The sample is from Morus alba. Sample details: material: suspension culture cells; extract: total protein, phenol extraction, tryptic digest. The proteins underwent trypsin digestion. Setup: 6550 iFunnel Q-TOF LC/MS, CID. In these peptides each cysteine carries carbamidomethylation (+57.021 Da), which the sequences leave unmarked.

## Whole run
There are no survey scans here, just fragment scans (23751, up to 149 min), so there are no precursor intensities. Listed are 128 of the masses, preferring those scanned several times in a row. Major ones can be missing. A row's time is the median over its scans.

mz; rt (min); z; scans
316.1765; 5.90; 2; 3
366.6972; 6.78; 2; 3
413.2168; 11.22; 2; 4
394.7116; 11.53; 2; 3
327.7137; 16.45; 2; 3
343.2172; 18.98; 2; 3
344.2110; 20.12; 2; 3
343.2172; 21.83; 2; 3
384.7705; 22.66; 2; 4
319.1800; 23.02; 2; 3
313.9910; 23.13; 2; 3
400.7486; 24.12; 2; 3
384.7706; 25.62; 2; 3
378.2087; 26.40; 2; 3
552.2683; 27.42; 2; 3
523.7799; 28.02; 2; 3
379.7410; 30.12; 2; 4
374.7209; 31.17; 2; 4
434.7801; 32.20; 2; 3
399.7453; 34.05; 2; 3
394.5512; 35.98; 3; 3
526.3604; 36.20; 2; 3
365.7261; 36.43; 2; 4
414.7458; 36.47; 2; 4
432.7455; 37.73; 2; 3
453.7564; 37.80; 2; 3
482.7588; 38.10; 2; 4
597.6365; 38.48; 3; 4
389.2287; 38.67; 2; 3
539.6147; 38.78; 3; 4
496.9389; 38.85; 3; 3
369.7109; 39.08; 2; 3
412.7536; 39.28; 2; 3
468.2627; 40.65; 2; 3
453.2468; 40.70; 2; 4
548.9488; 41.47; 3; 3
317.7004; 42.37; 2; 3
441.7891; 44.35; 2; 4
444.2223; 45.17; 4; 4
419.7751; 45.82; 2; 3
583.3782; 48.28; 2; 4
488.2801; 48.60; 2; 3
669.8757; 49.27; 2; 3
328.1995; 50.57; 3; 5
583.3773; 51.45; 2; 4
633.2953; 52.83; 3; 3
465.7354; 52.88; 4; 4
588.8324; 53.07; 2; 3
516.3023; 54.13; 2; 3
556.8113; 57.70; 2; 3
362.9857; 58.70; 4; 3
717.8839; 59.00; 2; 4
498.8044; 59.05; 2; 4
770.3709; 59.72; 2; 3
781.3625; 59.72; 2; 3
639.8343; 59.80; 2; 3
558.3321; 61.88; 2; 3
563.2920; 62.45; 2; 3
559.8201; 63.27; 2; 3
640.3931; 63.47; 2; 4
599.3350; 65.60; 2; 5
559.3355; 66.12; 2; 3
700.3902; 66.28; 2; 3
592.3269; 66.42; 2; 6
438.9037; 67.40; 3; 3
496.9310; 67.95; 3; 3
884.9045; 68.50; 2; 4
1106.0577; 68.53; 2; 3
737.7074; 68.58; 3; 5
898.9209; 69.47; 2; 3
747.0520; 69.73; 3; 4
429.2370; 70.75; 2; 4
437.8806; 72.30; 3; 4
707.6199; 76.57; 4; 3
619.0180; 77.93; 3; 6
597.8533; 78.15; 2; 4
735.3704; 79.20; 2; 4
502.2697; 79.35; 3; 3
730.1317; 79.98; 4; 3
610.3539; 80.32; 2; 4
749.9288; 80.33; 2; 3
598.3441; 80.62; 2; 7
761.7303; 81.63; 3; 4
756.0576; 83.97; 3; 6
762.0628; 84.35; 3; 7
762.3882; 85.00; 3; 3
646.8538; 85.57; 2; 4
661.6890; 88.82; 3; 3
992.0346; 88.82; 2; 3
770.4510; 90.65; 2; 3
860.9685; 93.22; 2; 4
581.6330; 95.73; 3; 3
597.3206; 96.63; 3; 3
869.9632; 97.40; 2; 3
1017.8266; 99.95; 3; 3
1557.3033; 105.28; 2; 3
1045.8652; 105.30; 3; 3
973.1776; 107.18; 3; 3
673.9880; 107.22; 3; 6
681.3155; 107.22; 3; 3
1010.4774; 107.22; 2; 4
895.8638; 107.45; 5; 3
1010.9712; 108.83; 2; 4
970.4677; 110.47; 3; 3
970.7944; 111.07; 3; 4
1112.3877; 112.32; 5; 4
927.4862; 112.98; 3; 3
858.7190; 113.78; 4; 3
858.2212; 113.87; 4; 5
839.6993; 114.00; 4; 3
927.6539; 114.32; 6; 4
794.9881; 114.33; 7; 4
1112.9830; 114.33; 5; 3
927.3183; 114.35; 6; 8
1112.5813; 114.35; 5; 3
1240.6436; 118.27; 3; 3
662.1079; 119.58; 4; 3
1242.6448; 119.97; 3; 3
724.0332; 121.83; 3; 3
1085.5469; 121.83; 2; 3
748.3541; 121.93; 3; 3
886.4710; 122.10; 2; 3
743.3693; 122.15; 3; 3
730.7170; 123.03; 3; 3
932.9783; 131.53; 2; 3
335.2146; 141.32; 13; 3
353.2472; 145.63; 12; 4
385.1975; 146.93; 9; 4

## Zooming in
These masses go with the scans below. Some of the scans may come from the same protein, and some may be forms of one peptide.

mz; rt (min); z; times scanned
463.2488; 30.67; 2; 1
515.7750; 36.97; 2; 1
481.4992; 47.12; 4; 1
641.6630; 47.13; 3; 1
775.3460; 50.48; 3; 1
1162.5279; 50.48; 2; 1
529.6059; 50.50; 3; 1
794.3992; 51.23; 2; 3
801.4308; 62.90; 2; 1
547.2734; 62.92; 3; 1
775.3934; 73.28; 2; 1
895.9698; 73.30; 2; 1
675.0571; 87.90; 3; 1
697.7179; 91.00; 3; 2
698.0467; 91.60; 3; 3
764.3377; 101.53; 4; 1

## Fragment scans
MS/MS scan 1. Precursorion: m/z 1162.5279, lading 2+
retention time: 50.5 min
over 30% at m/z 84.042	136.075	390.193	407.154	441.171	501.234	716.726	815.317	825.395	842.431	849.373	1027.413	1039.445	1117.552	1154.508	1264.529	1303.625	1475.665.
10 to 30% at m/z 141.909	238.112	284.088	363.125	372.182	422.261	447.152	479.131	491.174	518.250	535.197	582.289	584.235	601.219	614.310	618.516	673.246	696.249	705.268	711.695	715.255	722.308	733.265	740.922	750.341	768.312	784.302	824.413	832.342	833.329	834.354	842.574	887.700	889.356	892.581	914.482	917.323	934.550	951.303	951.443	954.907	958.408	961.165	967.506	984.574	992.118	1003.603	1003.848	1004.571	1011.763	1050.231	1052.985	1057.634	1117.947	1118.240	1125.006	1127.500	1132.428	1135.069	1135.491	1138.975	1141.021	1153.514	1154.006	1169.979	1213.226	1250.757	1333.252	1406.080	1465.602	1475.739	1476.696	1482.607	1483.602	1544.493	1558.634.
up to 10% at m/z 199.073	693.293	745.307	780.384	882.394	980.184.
Fragment assignments: 390.193 y3 +ENK, 518.250 y4 +Q, 842.431 y7 +PNI, 1117.552 y10 +GFA, 1303.625 y12 +EG, 1475.665 y14 +GD, 849.373 b8, 1264.529 b13, 1482.607 b15 +FA, 372.182 y3-H2O, 501.234 y4-NH3, 614.310 y5-NH3, 824.413 y7-H2O, 825.395 y7-NH3, 447.152 b4-NH3, 733.265 b7-NH3, 832.342 b8-NH3, 889.356 b9-NH3, 1132.428 b11-H2O, 1465.602 b15-NH3, 1153.514 prec-H2O++, 1154.006 prec-NH3++, 582.289 PNIQE internal, 136.075 Imm-Y, 1154.508 prec-NH3++ 13C, 1483.602 b15 13C
Matches:
* YGQDATNVGDEGGFAPNIQENK - fairly high, 90%

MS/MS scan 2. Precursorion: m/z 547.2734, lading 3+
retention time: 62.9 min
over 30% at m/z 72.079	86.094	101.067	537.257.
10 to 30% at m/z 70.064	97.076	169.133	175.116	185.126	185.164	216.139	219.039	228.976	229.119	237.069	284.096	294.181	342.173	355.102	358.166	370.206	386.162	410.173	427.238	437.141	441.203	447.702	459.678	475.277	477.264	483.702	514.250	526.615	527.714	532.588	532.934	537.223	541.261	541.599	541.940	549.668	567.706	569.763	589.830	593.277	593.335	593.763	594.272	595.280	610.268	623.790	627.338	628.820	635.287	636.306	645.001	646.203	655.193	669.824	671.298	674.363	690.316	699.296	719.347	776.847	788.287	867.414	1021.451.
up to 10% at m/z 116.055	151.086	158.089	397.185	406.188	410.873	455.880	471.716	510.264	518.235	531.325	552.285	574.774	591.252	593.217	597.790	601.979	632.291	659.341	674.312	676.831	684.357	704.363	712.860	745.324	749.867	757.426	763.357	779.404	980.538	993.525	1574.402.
Fragment assignments: -
Matches: no reliable match

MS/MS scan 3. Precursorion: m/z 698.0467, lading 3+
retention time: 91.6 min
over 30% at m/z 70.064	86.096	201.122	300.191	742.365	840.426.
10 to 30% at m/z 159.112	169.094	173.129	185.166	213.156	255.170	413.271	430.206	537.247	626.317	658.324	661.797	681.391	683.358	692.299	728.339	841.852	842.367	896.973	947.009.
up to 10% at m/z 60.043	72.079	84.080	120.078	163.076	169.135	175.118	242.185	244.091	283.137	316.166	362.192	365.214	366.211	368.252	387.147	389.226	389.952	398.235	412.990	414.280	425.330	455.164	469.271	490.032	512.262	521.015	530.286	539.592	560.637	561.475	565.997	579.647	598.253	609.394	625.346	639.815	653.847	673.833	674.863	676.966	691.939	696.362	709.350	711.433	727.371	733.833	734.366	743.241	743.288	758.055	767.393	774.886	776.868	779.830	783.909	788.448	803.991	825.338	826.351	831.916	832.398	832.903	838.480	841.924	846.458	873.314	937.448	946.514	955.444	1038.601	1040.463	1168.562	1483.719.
Fragment assignments: 728.339 y8, 842.367 y9 +N, 955.444 y10 +I, 1168.562 y12 +NV, 658.324 y13++ +F, 1483.719 y15 +PA, 742.365 y15++, 840.426 y17++ +PV, 896.973 y18++ +L, 946.514 y19++ +V, 201.122 b2 +SL, 300.191 b3 +V, 413.271 b4 +L, 609.394 b6 +PV, 1038.601 b10, 825.338 y9-NH3, 937.448 y10-H2O, 831.916 y17-NH3++, 60.043 a1, 173.129 a2, 244.091 AGN(deam) internal, 316.166 PAF internal, 365.214 PVPA internal, 430.206 PAFN internal, 70.064 Imm-P, 72.079 Imm-V, 84.080 Imm-K-NH3, 86.096 Imm-L/I, 120.078 Imm-F, 947.009 y19++ 13C
Matches:
* SLVLPVPAFNVINGGSHAGN(deam)K - medium, 65%
* SLVLPVPAFNVIN(deam)GGSHAGNK - very low, 20%

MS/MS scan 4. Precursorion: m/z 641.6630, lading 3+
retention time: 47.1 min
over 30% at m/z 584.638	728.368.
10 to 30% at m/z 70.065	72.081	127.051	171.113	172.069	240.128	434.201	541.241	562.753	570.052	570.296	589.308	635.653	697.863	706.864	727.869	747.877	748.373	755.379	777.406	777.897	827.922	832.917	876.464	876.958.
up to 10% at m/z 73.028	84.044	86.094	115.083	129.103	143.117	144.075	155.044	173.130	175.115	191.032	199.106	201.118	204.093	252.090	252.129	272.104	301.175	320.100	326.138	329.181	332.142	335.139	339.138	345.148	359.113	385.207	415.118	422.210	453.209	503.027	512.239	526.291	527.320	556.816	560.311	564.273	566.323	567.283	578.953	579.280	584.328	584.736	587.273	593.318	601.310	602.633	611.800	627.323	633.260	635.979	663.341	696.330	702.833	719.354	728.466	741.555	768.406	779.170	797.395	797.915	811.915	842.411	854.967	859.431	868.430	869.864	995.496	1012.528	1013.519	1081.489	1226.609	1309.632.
Fragment assignments: 175.115 y1 +R, 584.328 y4 +TK(carb)H, 755.379 y6 +NG, 842.411 y7 +S, 1012.528 y9 +GL, 1226.609 y11 +DV, 663.341 y12++ +V, 727.869 y13++ +E, 777.406 y14++ +V, 827.922 y15++ +T, 876.464 y16++ +P, 584.638 y16+++, 172.069 b2 +GN, 566.323 y4-H2O, 995.496 y9-NH3, 719.354 y13-NH3++, 768.406 y14-H2O++, 155.044 b2-NH3, 797.395 b16-H2O++, 144.075 a2, 635.653 prec-H2O+++, 635.979 prec-NH3+++, 385.207 DVGL internal, 70.065 Imm-P, 72.081 Imm-V, 84.044 Imm-E-H2O, 86.094 Imm-L/I, 728.368 y13++ 13C
Matches:
* GNPTVEVDVGLSNGTK(carb)HR - fairly high, 85%

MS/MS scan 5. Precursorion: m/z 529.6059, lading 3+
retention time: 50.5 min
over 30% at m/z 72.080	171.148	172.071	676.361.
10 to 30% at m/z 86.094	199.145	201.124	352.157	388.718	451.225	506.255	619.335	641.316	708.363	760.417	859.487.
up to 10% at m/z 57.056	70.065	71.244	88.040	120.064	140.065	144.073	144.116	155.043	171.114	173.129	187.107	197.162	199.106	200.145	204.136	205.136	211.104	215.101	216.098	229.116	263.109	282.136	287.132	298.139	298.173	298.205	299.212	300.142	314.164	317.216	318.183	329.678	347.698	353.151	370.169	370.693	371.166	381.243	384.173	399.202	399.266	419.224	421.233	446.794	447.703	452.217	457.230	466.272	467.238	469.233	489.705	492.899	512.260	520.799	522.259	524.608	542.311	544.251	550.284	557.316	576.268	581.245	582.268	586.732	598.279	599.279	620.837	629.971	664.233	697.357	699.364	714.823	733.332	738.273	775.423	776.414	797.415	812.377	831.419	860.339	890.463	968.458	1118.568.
Relative to scan 4, the neutral mass is about 336.17 Da lighter. Shared peaks include that scan's b2. Moved by the same mass, divided by the ion's charge: that scan's y9 to 676.361 (y7 here), y16++ to 708.363 (y14++ here).
Fragment assignments: 419.224 y4, 506.255 y5 +S, 619.335 y6 +L, 676.361 y7 +G, 775.423 y8 +V, 890.463 y9 +D, 1118.568 y11 +EV, 708.363 y14++ +PTV, 172.071 b2 +GN, 370.169 b4 +PT, 469.233 b5 +V, 598.279 b6 +E, 697.357 b7 +V, 812.377 b8 +D, 968.458 b10 +VG, 329.678 y7-H2O++, 699.364 y14-H2O++, 155.043 b2-NH3, 352.157 b4-H2O, 353.151 b4-NH3, 451.225 b5-H2O, 452.217 b5-NH3, 171.114 GL internal, 173.129 TV-CO internal, 187.107 VD-CO internal, 199.106 PT internal, 201.124 TV internal, 215.101 VD internal, 229.116 VE internal, 298.173 PTV internal, 70.065 Imm-P, 72.080 Imm-V, 86.094 Imm-L/I, 88.040 Imm-D
Matches:
* GNPTVEVDVGLSNGTK - high, 99%

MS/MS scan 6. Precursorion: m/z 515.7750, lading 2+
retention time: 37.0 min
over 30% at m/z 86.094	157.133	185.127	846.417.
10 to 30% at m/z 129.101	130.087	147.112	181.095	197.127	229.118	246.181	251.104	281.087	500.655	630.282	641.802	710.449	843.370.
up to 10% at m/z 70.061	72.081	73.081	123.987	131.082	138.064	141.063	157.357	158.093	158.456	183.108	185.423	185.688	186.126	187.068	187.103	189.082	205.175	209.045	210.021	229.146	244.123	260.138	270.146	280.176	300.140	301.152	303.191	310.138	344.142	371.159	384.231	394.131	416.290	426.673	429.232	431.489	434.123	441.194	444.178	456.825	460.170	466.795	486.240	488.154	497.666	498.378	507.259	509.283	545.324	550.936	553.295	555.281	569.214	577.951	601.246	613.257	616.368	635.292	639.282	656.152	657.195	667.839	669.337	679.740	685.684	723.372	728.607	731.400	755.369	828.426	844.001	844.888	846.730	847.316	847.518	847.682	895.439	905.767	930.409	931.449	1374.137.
Fragment assignments: -
Matches: unassigned

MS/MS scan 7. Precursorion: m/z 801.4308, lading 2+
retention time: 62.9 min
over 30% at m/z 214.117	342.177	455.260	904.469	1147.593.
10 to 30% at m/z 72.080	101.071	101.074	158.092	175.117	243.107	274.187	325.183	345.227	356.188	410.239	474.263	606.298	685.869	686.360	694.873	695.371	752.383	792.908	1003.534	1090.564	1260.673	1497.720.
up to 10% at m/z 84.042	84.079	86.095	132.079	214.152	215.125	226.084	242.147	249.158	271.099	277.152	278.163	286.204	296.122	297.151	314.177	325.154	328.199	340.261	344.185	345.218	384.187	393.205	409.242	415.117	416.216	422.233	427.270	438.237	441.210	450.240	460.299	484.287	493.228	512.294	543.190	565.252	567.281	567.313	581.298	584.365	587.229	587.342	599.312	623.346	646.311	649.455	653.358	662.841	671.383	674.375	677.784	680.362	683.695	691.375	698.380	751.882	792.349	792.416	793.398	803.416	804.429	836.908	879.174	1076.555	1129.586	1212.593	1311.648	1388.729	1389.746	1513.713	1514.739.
Fragment assignments: 175.117 y1 +R, 274.187 y2 +V, 345.227 y3 +A, 474.263 y4 +E, 587.342 y5 +I, 674.375 y6 +S, 803.416 y7 +E, 904.469 y8 +T, 1003.534 y9 +V, 1090.564 y10 +S, 1147.593 y11 +G, 1260.673 y12 +I, 1388.729 y13 +Q, 694.873 y13++, 751.882 y14++ +N, 214.117 b2 +VN, 342.177 b3 +Q, 455.260 b4 +I, 599.312 b6 +GS, 698.380 b7 +V, 158.092 y1-NH3, 328.199 y3-NH3, 393.205 y7-H2O++, 1129.586 y11-H2O, 685.869 y13-H2O++, 686.360 y13-NH3++, 325.154 b3-NH3, 438.237 b4-NH3, 581.298 b6-H2O, 680.362 b7-H2O, 1311.648 b13-NH3, 314.177 a3, 792.416 prec-H2O++, 792.908 prec-NH3++, 214.152 QI-CO internal, 242.147 QI internal, 243.107 NQ internal, 356.188 NQI internal, 72.080 Imm-V, 86.095 Imm-L/I, 101.071 Imm-Q, 695.371 y13++ 13C
Matches:
* VNQIGSVTESIEAVR - high, 99%

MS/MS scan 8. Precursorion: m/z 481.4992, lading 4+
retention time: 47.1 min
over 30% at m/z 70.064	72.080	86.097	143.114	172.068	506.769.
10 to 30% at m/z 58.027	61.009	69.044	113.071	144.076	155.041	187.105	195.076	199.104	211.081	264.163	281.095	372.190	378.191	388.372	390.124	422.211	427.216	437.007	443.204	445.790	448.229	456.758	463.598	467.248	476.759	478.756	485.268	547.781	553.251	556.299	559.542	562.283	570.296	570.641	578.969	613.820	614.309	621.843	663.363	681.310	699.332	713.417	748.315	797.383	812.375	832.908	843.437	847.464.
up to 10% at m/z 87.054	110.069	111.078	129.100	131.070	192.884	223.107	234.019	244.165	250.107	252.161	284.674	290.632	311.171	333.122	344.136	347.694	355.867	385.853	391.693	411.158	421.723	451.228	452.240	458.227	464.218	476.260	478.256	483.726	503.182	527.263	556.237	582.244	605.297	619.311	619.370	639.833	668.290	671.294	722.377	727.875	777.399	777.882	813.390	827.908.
The same neutral mass as scan 4, at another charge and at about the same time. Recurring here: that scan's b2, y13++ and y14++.
Fragment assignments: 378.191 y6++, 421.723 y7++ +S, 478.256 y8++ +L, 506.769 y9++ +G, 556.299 y10++ +V, 613.820 y11++ +D, 663.363 y12++ +V, 727.875 y13++ +E, 777.399 y14++ +V, 172.068 b2 +GN, 812.375 b8, 547.781 y10-NH3++, 605.297 y11-NH3++, 451.228 b5-H2O, 797.383 b16-H2O++, 144.076 a2, 372.190 GLSN internal, 427.216 PTVE internal, 70.064 Imm-P, 72.080 Imm-V, 86.097 Imm-L/I, 87.054 Imm-N, 110.069 Imm-H
Matches:
* GNPTVEVDVGLSNGTK(carb)HR - medium, 70%

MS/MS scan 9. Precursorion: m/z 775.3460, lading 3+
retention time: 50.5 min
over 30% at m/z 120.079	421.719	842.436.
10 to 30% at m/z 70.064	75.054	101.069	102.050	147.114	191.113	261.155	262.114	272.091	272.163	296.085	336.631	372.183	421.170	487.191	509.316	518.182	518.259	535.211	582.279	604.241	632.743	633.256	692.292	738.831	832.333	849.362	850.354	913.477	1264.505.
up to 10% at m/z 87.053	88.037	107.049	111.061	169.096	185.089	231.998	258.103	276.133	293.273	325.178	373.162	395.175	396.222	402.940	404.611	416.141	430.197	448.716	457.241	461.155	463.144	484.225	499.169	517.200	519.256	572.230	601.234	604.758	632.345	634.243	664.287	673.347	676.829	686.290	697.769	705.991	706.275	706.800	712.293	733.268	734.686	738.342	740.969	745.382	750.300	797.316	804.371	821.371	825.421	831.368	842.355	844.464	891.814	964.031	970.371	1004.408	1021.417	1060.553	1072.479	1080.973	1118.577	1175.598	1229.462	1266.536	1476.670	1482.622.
Same neutral mass as scan 1, in a different charge state and at about the same time. Recurring here: scan 1's b8, b13, b15, y4 and y7.
Fragment assignments: 147.114 y1 +K, 261.155 y2 +N, 518.259 y4 +QE, 745.382 y6 +NI, 842.436 y7 +P, 421.719 y7++, 913.477 y8 +A, 457.241 y8++, 1060.553 y9 +F, 738.342 y14++, 1080.973 y21++, 535.211 b5, 750.300 b7 +TN, 849.362 b8 +V, 1021.417 b10 +GD, 1264.505 b13 +EGG, 1482.622 b15 +FA, 372.183 y3-H2O, 825.421 y7-NH3, 1072.479 y21-NH3++, 517.200 b5-H2O, 518.182 b5-NH3, 733.268 b7-NH3, 831.368 b8-H2O, 832.333 b8-NH3, 1004.408 b10-NH3, 169.096 AP internal, 276.133 GFA internal, 396.222 APNI internal, 70.064 Imm-P, 101.069 Imm-Q, 120.079 Imm-F
Matches:
* YGQDATNVGDEGGFAPNIQENK - fairly high, 90%

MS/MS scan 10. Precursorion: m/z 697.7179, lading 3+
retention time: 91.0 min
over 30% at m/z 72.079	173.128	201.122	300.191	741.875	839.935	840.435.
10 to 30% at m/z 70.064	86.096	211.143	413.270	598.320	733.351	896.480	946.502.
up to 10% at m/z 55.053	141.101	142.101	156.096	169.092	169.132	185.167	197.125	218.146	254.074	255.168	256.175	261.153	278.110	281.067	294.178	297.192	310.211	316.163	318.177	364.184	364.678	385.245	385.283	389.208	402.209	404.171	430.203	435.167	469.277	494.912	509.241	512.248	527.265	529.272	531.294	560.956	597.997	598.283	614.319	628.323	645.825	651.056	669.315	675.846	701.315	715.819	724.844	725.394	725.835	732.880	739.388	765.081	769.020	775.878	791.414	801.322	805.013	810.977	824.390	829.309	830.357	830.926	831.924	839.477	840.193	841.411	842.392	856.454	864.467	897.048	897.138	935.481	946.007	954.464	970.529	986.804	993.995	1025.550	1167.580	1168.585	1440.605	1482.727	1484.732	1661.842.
Fragment assignments: 261.153 y2 +NK, 318.177 y3 +G, 389.208 y4 +A, 364.184 y8++, 954.464 y10 +IN, 527.265 y11++ +V, 1167.580 y12 +N, 1482.727 y15 +PAF, 741.875 y15++, 791.414 y16++ +V, 839.935 y17++ +P, 896.480 y18++ +L, 946.007 y19++ +V, 201.122 b2 +SL, 300.191 b3 +V, 413.270 b4 +L, 509.241 y5-NH3, 732.880 y15-H2O++, 733.351 y15-NH3++, 1661.842 y17-NH3, 830.926 y17-H2O++, 173.128 a2, 211.143 LP internal, 294.178 PVP internal, 310.211 VLP internal, 316.163 PAF internal, 430.203 PAFN internal, 529.272 PAFNV internal, 70.064 Imm-P, 72.079 Imm-V, 86.096 Imm-L/I, 840.435 y17++ 13C, 946.502 y19++ 13C
Matches:
* SLVLPVPAFNVINGGSHAGNK - high, 98%

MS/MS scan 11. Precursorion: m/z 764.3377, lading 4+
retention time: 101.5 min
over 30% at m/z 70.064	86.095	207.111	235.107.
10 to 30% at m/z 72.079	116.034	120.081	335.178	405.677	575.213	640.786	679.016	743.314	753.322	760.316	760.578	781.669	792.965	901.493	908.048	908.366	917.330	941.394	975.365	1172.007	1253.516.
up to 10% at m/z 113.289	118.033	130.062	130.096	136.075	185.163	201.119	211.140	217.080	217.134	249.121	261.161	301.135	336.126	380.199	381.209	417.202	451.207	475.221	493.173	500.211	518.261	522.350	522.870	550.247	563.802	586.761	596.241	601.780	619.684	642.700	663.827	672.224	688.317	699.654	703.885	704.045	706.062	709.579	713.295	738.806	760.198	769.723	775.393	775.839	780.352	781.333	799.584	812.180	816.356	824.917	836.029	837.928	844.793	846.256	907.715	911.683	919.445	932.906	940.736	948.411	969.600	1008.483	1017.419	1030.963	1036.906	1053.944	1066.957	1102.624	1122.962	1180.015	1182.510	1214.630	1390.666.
Fragment assignments: -
Matches: no reliable match

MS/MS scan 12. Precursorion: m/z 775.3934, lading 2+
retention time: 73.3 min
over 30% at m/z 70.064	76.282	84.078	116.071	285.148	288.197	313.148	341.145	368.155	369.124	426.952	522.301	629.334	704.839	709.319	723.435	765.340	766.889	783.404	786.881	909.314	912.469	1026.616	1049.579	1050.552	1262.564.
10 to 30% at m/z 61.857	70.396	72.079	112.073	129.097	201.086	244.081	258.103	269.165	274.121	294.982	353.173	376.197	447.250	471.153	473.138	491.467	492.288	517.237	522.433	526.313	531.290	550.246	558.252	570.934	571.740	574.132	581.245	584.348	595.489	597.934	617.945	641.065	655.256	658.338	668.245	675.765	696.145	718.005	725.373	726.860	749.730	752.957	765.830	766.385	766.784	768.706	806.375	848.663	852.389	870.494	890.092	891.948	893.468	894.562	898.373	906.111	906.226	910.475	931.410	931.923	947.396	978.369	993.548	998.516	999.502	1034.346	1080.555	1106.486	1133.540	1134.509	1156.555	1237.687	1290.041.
Fragment assignments: 288.197 y2 +LR, 893.468 y7, 1049.579 y9 +GV, 726.860 y14++, 313.148 b4, 558.252 b7 +STG, 1133.540 b12, 1262.564 b13 +E, 584.348 y5-NH3, 931.410 b10-H2O, 766.385 prec-H2O++, 766.889 prec-NH3++, 70.064 Imm-P, 72.079 Imm-V
Matches:
* PSGASTGVYEALELR - very low, 25%

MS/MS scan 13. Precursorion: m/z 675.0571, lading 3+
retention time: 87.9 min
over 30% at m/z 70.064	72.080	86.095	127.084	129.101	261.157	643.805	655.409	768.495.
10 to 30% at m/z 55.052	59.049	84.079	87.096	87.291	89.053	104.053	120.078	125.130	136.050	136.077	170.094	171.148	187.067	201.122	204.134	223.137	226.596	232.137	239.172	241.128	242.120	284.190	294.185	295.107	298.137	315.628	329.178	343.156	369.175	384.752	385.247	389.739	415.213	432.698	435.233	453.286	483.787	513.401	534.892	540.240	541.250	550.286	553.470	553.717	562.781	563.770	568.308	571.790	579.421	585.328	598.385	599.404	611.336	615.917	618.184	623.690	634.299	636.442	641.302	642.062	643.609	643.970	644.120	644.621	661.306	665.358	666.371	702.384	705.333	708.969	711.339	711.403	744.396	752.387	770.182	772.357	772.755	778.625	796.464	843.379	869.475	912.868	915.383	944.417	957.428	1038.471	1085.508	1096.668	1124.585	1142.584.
Fragment assignments: 204.134 y2 +GK, 598.385 y6, 655.409 y7 +G, 768.495 y8 +I, 384.752 y8++, 1096.668 y11 +NTI, 585.328 b6, 1142.584 b11, 571.790 b11++, 711.403 y14-NH3++, 796.464 y16-NH3++, 568.308 b6-NH3, 562.781 b11-H2O++, 129.101 a2, 329.178 NTI internal, 70.064 Imm-P, 72.080 Imm-V, 84.079 Imm-K-NH3, 86.095 Imm-L/I
Matches:
* GVSK(carb)AVENVNTIIGPALIGK - very low, 35%

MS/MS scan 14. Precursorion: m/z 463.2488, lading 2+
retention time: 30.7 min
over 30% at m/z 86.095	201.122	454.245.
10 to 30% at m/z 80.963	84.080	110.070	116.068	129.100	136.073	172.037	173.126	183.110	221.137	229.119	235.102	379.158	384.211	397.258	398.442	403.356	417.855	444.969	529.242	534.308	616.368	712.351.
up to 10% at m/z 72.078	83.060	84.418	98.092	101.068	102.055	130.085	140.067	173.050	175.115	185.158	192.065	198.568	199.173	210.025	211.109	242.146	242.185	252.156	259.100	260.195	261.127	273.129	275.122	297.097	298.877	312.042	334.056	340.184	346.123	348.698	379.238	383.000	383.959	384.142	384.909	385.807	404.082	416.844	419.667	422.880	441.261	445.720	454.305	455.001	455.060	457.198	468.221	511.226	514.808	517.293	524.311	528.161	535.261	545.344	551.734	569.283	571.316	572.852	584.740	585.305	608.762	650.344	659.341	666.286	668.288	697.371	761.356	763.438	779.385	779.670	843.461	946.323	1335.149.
Fragment assignments: 260.195 y2 +LK, 397.258 y3 +H, 534.308 y4 +H, 697.371 y5 +Y, 229.119 b2 +EV, 529.242 b4 +YH, 666.286 b5 +H, 779.385 b6 +L, 129.100 y1-H2O, 130.085 y1-NH3, 242.185 y2-H2O, 517.293 y4-NH3, 211.109 b2-H2O, 511.226 b4-H2O, 102.055 a1, 201.122 a2, 454.245 prec-H2O++, 72.078 Imm-V, 84.080 Imm-K-NH3, 86.095 Imm-L/I, 110.070 Imm-H, 136.073 Imm-Y
Matches:
* EVYHHLK - fairly high, 95%

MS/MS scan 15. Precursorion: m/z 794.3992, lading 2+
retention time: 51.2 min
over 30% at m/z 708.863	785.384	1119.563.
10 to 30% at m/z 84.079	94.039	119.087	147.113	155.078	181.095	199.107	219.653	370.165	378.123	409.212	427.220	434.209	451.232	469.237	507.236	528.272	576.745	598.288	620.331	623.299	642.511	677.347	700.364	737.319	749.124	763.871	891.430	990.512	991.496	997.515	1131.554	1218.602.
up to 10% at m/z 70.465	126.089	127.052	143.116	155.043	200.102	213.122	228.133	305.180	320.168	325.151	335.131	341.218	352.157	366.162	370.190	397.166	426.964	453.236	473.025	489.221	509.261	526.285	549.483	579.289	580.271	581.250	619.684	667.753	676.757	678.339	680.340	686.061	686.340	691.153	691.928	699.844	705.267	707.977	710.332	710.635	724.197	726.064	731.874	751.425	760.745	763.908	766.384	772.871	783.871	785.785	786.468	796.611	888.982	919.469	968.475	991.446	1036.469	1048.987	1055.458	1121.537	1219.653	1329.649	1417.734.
Against scan 5, the neutral mass is about 0.99 Da heavier. The peaks in common include that scan's b4, b5, b6 and b10. Moved by the same mass: that scan's y5 to 507.236, y6 to 620.331, y7 to 677.347, y9 to 891.430, y11 to 1119.563.
Fragment assignments: 147.113 y1 +K, 305.180 y3 +GT, 507.236 y5 +SN(deam), 620.331 y6 +L, 677.347 y7 +G, 891.430 y9 +DV, 990.512 y10 +V, 1119.563 y11 +E, 1218.602 y12 +V, 708.863 y14++ +PT, 370.165 b4, 469.237 b5 +V, 598.288 b6 +E, 968.475 b10, 489.221 y5-H2O, 700.364 y14-NH3++, 155.043 b2-NH3, 352.157 b4-H2O, 451.232 b5-H2O, 580.271 b6-H2O, 581.250 b6-NH3, 785.384 prec-H2O++, 427.220 PTVE internal, 526.285 PTVEV internal
Matches:
* GNPTVEVDVGLSN(deam)GTK - fairly high, 95%

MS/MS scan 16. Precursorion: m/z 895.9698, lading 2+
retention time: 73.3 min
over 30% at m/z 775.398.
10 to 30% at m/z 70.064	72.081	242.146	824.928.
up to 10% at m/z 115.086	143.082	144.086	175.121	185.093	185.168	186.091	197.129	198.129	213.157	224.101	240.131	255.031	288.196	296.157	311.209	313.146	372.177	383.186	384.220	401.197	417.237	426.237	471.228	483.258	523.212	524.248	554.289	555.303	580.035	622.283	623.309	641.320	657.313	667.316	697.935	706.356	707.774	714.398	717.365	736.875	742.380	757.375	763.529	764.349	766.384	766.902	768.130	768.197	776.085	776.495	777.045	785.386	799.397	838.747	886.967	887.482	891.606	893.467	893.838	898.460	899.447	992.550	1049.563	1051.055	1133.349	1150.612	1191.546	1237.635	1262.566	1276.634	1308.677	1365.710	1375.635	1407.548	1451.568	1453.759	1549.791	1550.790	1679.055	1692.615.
Fragment assignments: 175.121 y1 +R, 893.467 y7, 992.550 y8 +V, 1049.563 y9 +G, 1150.612 y10 +T, 1237.635 y11 +S, 1308.677 y12 +A, 1365.710 y13 +G, 1549.791 y15 +PS, 775.398 y15++, 824.928 y16++ +V, 143.082 b2 +AA, 242.146 b3 +V, 426.237 b5 +PS, 483.258 b6 +G, 554.289 b7 +A, 641.320 b8 +S, 742.380 b9 +T, 799.397 b10 +G, 898.460 b11 +V, 766.384 y15-H2O++, 623.309 b8-H2O, 115.086 a2, 886.967 prec-H2O++, 185.093 PS internal, 197.129 VP internal, 70.064 Imm-P, 72.081 Imm-V, 1550.790 y15 13C
Matches:
* AAVPSGASTGVYEALELR - high, 99%

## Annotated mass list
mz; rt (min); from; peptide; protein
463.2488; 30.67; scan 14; EVYHHLK; phosphopyruvate hydratase (W9RDF9)
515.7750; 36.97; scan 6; not assigned; -
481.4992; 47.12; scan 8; GNPTVEVDVGLSNGTK(carb)HR (uncertain); phosphopyruvate hydratase (W9RDF9), if the peptide is right
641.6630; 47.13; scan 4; GNPTVEVDVGLSNGTK(carb)HR; phosphopyruvate hydratase (W9RDF9)
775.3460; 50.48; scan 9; YGQDATNVGDEGGFAPNIQENK; phosphopyruvate hydratase (W9RDF9)
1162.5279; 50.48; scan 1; YGQDATNVGDEGGFAPNIQENK; phosphopyruvate hydratase (W9RDF9)
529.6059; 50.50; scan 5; GNPTVEVDVGLSNGTK; phosphopyruvate hydratase (W9RDF9)
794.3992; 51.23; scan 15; GNPTVEVDVGLSN(deam)GTK; phosphopyruvate hydratase (W9RDF9)
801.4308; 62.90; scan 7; VNQIGSVTESIEAVR; phosphopyruvate hydratase (W9RDF9)
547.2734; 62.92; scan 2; not assigned; -
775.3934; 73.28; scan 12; PSGASTGVYEALELR (only a guess); phosphopyruvate hydratase (W9RDF9), if the peptide is right
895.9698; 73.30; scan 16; AAVPSGASTGVYEALELR; phosphopyruvate hydratase (W9RDF9)
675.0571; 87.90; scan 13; GVSK(carb)AVENVNTIIGPALIGK (only a guess); phosphopyruvate hydratase (W9RDF9), if the peptide is right
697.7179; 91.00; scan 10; SLVLPVPAFNVINGGSHAGNK; phosphopyruvate hydratase (W9RDF9)
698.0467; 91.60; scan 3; SLVLPVPAFNVINGGSHAGN(deam)K (site uncertain); phosphopyruvate hydratase (W9RDF9)
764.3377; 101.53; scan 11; not assigned; -

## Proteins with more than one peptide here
- Scans 1, 3, 4, 5, 7, 9, 10, 14, 15 and 16: 7 peptides of phosphopyruvate hydratase (L484_003561, W9RDF9, Morus notabilis). These scans cover residues 17-52, 147-167, 192-198, 205-226 and 353-367 of its 444 residues. Scans 8, 12 and 13 may belong here too.